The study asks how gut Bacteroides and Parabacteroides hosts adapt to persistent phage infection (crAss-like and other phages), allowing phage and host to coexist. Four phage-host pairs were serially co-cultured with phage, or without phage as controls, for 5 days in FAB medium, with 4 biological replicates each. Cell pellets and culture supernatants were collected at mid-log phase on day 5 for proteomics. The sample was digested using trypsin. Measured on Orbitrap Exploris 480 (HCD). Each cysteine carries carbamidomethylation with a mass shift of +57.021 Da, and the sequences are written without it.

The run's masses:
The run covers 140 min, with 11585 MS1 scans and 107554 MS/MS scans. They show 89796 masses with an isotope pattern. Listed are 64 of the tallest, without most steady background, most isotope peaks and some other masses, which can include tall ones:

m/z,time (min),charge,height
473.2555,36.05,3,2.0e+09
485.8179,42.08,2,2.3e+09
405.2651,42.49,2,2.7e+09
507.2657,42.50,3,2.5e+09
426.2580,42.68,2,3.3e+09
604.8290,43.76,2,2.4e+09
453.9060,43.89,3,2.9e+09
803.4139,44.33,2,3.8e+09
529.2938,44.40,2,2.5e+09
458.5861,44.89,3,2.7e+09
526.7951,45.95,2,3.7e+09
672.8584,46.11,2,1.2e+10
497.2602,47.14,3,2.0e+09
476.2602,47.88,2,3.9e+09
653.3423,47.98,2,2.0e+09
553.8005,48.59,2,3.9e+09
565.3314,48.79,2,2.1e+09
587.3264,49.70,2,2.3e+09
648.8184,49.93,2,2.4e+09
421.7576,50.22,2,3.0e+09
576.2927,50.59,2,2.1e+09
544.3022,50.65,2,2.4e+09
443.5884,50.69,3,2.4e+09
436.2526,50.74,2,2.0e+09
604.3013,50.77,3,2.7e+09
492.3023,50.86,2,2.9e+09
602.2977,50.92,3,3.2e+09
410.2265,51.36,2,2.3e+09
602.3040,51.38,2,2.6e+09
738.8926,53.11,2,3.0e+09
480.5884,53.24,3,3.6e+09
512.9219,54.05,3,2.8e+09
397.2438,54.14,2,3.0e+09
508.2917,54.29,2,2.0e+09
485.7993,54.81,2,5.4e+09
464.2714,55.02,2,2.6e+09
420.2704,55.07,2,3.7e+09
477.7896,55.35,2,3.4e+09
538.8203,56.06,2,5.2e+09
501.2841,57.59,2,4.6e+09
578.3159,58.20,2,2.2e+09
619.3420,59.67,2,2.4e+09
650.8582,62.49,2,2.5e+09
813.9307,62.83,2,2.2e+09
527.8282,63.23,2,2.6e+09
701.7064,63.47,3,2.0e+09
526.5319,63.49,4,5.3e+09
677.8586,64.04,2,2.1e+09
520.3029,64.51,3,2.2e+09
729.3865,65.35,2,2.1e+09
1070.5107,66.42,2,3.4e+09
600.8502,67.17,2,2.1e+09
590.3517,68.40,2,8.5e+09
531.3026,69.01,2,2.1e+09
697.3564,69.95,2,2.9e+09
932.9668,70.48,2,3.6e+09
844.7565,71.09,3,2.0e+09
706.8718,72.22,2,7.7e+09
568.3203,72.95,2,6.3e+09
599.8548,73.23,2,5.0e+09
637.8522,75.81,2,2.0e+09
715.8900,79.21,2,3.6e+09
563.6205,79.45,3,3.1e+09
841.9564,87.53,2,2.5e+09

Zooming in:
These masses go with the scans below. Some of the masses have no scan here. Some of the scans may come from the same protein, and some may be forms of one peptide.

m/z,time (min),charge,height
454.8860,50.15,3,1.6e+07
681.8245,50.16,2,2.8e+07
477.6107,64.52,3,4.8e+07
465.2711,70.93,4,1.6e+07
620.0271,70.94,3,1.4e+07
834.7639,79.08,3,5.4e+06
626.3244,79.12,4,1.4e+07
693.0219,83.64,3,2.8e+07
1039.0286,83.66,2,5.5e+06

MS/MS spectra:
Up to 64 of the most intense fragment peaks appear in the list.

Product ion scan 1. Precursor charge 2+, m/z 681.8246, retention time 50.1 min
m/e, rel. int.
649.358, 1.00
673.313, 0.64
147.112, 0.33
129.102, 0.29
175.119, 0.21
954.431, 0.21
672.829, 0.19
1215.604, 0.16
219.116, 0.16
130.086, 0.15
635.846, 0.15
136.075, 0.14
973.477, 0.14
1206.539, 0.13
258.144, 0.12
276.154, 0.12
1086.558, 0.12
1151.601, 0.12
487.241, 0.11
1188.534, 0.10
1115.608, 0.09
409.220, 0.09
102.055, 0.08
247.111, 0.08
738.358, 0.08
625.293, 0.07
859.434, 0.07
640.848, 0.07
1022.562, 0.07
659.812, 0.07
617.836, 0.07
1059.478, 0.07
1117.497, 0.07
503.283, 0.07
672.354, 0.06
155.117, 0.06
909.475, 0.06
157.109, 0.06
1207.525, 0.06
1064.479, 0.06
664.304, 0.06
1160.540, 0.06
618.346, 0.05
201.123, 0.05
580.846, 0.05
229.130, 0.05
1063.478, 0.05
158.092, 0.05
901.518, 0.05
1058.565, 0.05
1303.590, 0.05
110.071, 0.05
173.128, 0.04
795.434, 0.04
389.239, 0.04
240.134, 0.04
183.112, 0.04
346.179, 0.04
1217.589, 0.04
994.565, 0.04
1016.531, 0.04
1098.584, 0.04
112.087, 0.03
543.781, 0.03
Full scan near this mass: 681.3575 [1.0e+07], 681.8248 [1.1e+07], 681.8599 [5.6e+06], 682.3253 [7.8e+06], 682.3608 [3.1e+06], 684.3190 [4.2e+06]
Sequence: RFGFTESEYAR, 0.99
Protein: Peptidase M16 inactive domain protein (BILFYP9_03459, A0A6N2WHT5, Bacteroides intestinalis)
Peaks accounted for: {"immonium E": 102.055, "immonium R-NH3": 112.087, "immonium Y": 136.075, "y1-H2O": 157.109, "y1-NH3": 158.092, "y1": 175.119, "y2-NH3": 229.130, "y3": 409.220, "y5": 625.293, "precursor-H2O^2+": 672.829, "precursor-NH3^2+": 673.313, "b6": 738.358, "b8": 954.431, "y9": 1059.478, "b9": 1117.497, "a10": 1160.540, "b10": 1188.534, "y10": 1206.539}

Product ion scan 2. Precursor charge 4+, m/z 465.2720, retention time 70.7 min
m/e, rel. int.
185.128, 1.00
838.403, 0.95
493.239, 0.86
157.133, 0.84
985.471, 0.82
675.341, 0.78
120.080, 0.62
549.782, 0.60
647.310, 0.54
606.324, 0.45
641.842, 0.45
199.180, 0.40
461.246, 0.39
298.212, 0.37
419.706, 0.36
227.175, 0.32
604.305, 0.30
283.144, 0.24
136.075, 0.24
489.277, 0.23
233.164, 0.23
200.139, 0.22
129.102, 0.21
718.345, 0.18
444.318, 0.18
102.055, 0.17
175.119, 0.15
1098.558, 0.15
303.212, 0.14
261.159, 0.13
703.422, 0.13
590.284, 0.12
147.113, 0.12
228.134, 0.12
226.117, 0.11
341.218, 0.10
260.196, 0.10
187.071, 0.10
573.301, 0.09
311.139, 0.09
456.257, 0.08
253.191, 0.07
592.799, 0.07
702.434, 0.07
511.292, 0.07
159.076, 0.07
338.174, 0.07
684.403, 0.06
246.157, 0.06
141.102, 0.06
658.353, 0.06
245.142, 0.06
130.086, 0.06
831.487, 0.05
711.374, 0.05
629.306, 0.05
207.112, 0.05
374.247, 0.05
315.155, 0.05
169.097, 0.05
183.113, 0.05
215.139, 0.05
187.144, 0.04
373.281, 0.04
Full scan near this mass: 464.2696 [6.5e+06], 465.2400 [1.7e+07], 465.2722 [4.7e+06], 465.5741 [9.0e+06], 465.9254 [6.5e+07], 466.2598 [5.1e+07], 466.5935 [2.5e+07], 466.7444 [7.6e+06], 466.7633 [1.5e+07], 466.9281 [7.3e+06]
Sequence: EGLKYPQKEEVIALLK, 0.90
Protein: Peptidase M16 inactive domain protein (BILFYP9_03459, A0A6N2WHT5, Bacteroides intestinalis)
Peaks accounted for: {"a1": 102.055, "y1-H2O": 129.102, "y1-NH3": 130.086, "immonium Y": 136.075, "y1": 147.113, "a2": 159.076, "b2": 187.071, "y3^2+": 187.144, "y2": 260.196, "y3": 373.281, "y4": 444.318, "b5-H2O": 573.301, "b10-H2O^2+": 592.799}
Apparently also in the isolation window: NLLTSFAGESQAR (3+, m/z 465.24): y1 175.119, b2 228.134, y2 246.157, b3 341.218, y4 461.246, y5 590.284, y6 647.310, y7 718.345

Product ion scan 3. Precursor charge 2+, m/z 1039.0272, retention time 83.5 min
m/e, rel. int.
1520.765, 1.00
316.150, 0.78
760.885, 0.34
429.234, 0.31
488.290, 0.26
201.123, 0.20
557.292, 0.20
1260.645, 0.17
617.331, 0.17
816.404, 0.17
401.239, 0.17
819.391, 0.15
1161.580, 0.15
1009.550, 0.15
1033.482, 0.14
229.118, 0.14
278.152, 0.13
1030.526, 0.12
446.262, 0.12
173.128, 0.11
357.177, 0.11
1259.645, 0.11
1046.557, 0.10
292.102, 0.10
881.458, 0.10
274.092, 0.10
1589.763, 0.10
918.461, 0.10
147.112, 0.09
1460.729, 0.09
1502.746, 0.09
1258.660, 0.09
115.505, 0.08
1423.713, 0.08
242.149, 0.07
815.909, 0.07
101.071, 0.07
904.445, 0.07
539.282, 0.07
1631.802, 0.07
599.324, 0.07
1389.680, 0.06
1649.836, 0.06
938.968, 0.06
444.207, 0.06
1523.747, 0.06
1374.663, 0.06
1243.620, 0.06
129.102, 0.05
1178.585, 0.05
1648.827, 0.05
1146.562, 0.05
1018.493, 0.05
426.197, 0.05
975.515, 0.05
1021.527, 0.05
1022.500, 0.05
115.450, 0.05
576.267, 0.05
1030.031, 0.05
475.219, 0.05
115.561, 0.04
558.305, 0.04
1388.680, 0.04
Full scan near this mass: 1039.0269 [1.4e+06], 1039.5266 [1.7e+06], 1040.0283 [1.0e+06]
Sequence: SLDLQPYVDKVSDEPLMK, 0.99
Protein: Peptidase M16 inactive domain protein (BILFYP9_03459, A0A6N2WHT5, Bacteroides intestinalis)
Peaks accounted for: {"immonium Q": 101.071, "y1-H2O": 129.102, "y1": 147.112, "a2": 173.128, "b2": 201.123, "int LD": 229.118, "int LQ": 242.149, "y2": 278.152, "b3": 316.150, "int DLQ": 357.177, "a4": 401.239, "b4": 429.234, "int PYVD": 475.219, "y4": 488.290, "b5-H2O": 539.282, "b5": 557.292, "y5-H2O": 599.324, "y5": 617.331, "y13^2+": 760.885, "y14-H2O^2+": 815.909, "y14-NH3^2+": 816.404, "y7": 819.391, "y15^2+": 881.458, "y8": 918.461, "y16^2+": 938.968, "precursor-H2O^2+": 1030.031, "y9": 1046.557, "y10": 1161.580, "y11-NH3": 1243.620, "b11": 1258.660, "y11": 1260.645, "y12": 1423.713, "b13": 1460.729, "y13-H2O": 1502.746, "y13": 1520.765, "b14": 1589.763, "y14-NH3": 1631.802, "y14": 1648.827, "y14 M+1": 1649.836}

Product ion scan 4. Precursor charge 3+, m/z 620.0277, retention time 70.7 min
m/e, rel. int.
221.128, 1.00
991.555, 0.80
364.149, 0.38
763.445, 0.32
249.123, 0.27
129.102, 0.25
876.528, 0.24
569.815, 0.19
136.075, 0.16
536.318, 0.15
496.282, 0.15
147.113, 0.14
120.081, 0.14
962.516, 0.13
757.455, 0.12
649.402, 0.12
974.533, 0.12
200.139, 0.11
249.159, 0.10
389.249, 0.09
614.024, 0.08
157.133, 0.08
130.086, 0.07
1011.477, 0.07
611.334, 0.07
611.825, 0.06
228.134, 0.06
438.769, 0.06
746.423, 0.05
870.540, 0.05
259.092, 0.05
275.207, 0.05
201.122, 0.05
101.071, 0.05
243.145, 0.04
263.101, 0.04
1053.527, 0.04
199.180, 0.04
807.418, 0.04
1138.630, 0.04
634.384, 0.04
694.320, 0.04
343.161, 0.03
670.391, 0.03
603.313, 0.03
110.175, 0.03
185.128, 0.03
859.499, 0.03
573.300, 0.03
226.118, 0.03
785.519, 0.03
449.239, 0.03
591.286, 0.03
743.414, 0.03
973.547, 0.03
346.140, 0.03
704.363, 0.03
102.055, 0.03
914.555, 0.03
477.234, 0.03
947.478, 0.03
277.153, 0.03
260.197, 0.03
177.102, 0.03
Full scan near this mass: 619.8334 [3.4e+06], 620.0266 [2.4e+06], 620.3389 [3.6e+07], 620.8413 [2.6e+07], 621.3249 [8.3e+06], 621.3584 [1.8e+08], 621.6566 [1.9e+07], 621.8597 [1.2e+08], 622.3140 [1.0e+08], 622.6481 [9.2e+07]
Sequence: EGLKYPQKEEVIALLK, 0.90
Protein: Peptidase M16 inactive domain protein (BILFYP9_03459, A0A6N2WHT5, Bacteroides intestinalis)
Peaks accounted for: {"immonium Q": 101.071, "a1": 102.055, "y1-H2O": 129.102, "y1-NH3": 130.086, "immonium Y": 136.075, "y1": 147.113, "y2": 260.197, "b5-H2O": 573.300, "precursor-H2O^3+": 614.024, "y11^2+": 634.384, "y7": 785.519, "y8": 914.555}
Apparently also in the isolation window: TFDLNLFNKK (2+, m/z 620.34): b2 249.123, y2 275.207, b3 364.149, y3 389.249, b4 477.234, y4 536.318, y5 649.402, b6 704.363, y6 763.445, y7 876.528, y8 991.555, y9 1138.630

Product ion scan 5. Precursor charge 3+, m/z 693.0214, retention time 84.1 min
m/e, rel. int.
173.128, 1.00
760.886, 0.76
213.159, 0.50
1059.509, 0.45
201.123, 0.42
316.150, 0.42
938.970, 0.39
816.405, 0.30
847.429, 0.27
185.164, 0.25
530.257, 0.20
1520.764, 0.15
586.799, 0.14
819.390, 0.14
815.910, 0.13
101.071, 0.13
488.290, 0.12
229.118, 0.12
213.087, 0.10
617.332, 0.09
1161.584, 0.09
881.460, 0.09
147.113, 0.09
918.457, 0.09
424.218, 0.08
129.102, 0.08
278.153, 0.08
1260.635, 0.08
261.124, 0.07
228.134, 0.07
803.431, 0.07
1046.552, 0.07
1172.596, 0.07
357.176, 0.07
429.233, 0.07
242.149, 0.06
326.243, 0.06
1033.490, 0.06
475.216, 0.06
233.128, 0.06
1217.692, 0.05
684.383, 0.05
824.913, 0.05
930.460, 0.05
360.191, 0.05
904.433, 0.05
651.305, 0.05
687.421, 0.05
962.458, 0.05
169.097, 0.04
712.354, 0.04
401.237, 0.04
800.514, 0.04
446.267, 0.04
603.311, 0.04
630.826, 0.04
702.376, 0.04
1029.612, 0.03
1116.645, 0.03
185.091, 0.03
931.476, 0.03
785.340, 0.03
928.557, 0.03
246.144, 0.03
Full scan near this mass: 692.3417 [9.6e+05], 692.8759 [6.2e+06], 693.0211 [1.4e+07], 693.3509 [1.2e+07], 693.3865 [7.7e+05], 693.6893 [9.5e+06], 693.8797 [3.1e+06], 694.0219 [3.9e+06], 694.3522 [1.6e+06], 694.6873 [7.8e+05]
The same neutral mass as scan 3, in a different charge state. Shared peaks include that scan's y7, y8, y9, y10, y13, y13^2+, y15^2+ and y16^2+.
Sequence: SLDLQPYVDKVSDEPLMK, 0.99
Protein: Peptidase M16 inactive domain protein (BILFYP9_03459, A0A6N2WHT5, Bacteroides intestinalis)
Peaks accounted for: {"immonium Q": 101.071, "y1-H2O": 129.102, "y1": 147.113, "a2": 173.128, "b2": 201.123, "int LD": 229.118, "int LQ": 242.149, "y2-NH3": 261.124, "y2": 278.153, "b3": 316.150, "int DLQ": 357.176, "int PYV": 360.191, "a4": 401.237, "b4": 429.233, "int PYVD": 475.216, "y4": 488.290, "int PYVDK": 603.311, "y5": 617.332, "y11^2+": 630.826, "int PYVDKV": 702.376, "y12^2+": 712.354, "y13^2+": 760.886, "y14-H2O^2+": 815.910, "y14-NH3^2+": 816.405, "y7": 819.390, "y14^2+": 824.913, "y15^2+": 881.460, "y8": 918.457, "y16-NH3^2+": 930.460, "y16^2+": 938.970, "y9": 1046.552, "y10": 1161.584, "y13": 1520.764}
Apparently also in the isolation window: VILPDPVFNDQK (2+, m/z 692.88): b2 213.159, b3 326.243, y5 651.305, y7 847.429, y8 962.458, y9 1059.509, y10 1172.596

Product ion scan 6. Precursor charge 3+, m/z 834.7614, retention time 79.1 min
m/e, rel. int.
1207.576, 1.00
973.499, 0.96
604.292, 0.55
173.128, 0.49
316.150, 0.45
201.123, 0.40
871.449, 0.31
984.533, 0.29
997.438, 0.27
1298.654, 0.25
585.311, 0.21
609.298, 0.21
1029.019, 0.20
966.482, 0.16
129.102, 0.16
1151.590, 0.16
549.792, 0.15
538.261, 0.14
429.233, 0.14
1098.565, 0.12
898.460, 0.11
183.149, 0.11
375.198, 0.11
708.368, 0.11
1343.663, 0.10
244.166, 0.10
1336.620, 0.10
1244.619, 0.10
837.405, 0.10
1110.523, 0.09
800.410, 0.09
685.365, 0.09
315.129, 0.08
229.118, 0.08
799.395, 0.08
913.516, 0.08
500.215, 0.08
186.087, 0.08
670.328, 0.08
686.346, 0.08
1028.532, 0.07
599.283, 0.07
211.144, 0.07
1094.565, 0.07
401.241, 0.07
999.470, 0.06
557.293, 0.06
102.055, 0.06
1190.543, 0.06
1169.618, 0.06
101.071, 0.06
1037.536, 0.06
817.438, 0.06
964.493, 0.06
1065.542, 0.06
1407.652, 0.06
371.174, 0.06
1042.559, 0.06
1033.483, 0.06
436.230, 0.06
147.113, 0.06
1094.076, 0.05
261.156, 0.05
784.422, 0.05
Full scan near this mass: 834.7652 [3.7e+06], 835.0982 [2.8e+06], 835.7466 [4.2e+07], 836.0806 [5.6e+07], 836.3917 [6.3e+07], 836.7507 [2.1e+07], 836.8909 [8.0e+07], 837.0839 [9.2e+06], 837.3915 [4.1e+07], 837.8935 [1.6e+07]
Compared with scan 5, this peptide measures about 425.22 Da heavier. Recurring here: that scan's b2, b3, b4 and y1. Moved by the same mass, divided by the ion's charge: scan 5's y4 to 913.516 (y8 here), y5 to 1042.559 (y9 here), y7 to 1244.619 (y11 here), y13^2+ to 973.499 (y17^2+ here), y14^2+ to 1037.536 (y18^2+ here).
Sequence: SLDLQPYVDKVSDEPLMKEAPK, 0.99
Protein: Peptidase M16 inactive domain protein (BILFYP9_03459, A0A6N2WHT5, Bacteroides intestinalis)
Peaks accounted for: {"immonium Q": 101.071, "immonium E": 102.055, "y1-H2O": 129.102, "y1": 147.113, "a2": 173.128, "int PL-CO": 183.149, "b2": 201.123, "int PL": 211.144, "int LD": 229.118, "y2": 244.166, "b3": 316.150, "a4": 401.241, "b4": 429.233, "b5": 557.293, "y6-H2O": 685.365, "b7-H2O": 799.395, "b8-H2O": 898.460, "y8": 913.516, "y17-H2O^2+": 964.493, "y17^2+": 973.499, "y18-H2O^2+": 1028.532, "y18-NH3^2+": 1029.019, "y18^2+": 1037.536, "y9": 1042.559, "y19^2+": 1094.076, "y20^2+": 1151.590, "y11": 1244.619}
Apparently also in the isolation window: SLVGKAEDAINAEPLCEVAYNNK (3+, m/z 835.75): y2 261.156, y3 375.198, y4 538.261, y5 609.298, y6 708.368, b8 800.410, y7 837.405, b9 871.449, b10 984.533, y8 997.438, y9 1110.523, b12 1169.618, y10 1207.576, b13 1298.654, y11 1336.620, y12 1407.652

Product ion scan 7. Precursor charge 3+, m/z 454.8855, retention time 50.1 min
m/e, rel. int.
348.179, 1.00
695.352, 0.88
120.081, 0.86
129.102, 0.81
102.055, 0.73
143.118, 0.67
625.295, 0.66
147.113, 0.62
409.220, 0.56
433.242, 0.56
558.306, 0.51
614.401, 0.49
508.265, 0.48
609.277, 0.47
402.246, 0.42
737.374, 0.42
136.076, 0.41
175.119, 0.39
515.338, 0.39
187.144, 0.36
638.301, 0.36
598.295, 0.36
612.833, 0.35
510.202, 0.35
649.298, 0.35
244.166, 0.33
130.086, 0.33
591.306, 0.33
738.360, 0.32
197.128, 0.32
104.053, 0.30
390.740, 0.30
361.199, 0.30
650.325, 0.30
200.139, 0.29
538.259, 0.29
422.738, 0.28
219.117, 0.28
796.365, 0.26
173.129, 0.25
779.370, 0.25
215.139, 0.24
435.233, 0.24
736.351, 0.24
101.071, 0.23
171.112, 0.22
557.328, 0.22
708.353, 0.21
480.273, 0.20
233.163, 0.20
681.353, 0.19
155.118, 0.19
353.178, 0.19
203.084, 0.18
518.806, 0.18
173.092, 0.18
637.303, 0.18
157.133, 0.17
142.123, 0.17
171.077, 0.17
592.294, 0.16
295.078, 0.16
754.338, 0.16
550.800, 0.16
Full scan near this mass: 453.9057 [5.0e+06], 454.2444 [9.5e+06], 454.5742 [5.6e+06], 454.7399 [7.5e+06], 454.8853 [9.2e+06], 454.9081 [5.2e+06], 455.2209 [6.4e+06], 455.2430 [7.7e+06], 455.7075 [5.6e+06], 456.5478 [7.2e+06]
The same neutral mass as scan 1, in a different charge state and at about the same time. The peaks in common include scan 1's b6, y1, y3 and y5.
Sequence: RFGFTESEYAR, 0.99
Protein: Peptidase M16 inactive domain protein (BILFYP9_03459, A0A6N2WHT5, Bacteroides intestinalis)
Peaks accounted for: {"immonium E": 102.055, "immonium F": 120.081, "immonium Y": 136.076, "y1": 175.119, "b3": 361.199, "y3": 409.220, "a4": 480.273, "b4": 508.265, "y4": 538.259, "b5-H2O": 591.306, "b5-NH3": 592.294, "y5": 625.295, "b6": 738.360, "y6": 754.338}

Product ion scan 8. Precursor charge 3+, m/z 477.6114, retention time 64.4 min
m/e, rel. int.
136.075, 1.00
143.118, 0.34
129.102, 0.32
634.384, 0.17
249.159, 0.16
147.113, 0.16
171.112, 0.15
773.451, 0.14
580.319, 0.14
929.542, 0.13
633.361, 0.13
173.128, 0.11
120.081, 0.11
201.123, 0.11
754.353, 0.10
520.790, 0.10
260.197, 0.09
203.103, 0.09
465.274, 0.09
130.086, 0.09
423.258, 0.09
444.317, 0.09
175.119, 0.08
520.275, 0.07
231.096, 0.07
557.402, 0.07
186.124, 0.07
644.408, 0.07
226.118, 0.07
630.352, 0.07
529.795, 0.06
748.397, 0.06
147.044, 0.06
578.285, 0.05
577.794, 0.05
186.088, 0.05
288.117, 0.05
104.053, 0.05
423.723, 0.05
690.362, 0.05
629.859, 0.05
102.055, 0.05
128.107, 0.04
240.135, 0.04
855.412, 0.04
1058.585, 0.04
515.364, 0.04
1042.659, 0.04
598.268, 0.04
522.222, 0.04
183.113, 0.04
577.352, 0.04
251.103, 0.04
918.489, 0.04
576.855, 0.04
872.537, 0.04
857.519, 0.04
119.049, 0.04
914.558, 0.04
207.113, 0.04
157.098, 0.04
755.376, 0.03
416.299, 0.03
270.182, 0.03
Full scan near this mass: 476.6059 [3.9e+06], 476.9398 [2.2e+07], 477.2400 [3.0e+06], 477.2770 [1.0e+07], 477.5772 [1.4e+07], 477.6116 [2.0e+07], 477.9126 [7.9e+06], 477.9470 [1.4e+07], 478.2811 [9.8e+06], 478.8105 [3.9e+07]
Relative to scan 2, the neutral mass is about 427.25 Da lighter. The peaks in common include scan 2's y1, y2 and y4.
Sequence: YPQKEEVIALLK, 0.99
Protein: Peptidase M16 inactive domain protein (BILFYP9_03459, A0A6N2WHT5, Bacteroides intestinalis)
Peaks accounted for: {"immonium E": 102.055, "y1-H2O": 129.102, "y1-NH3": 130.086, "immonium Y": 136.075, "y1": 147.113, "y2": 260.197, "y11^3+": 423.258, "y4": 444.317, "y5": 557.402, "y10-H2O^2+": 576.855, "y10-H2O^2+ M+1": 577.352, "y11^2+": 634.384, "y8": 914.558, "y9": 1042.659}

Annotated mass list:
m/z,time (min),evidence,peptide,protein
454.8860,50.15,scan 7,RFGFTESEYAR,Peptidase M16 inactive domain protein (A0A6N2WHT5)
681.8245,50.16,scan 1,RFGFTESEYAR,Peptidase M16 inactive domain protein (A0A6N2WHT5)
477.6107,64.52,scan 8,YPQKEEVIALLK,Peptidase M16 inactive domain protein (A0A6N2WHT5)
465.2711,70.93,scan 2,EGLKYPQKEEVIALLK,Peptidase M16 inactive domain protein (A0A6N2WHT5)
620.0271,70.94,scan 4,EGLKYPQKEEVIALLK,Peptidase M16 inactive domain protein (A0A6N2WHT5)
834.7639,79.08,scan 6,SLDLQPYVDKVSDEPLMKEAPK,Peptidase M16 inactive domain protein (A0A6N2WHT5)
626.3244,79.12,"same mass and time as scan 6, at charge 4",SLDLQPYVDKVSDEPLMKEAPK,Peptidase M16 inactive domain protein (A0A6N2WHT5)
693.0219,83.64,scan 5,SLDLQPYVDKVSDEPLMK,Peptidase M16 inactive domain protein (A0A6N2WHT5)
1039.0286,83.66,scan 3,SLDLQPYVDKVSDEPLMK,Peptidase M16 inactive domain protein (A0A6N2WHT5)

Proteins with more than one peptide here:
- Scans 1, 2, 3, 4, 5, 6, 7 and 8: 5 peptides of Peptidase M16 inactive domain protein (BILFYP9_03459, A0A6N2WHT5, Bacteroides intestinalis). These scans cover residues 386-396, 479-494 and 498-519 of its 945 residues.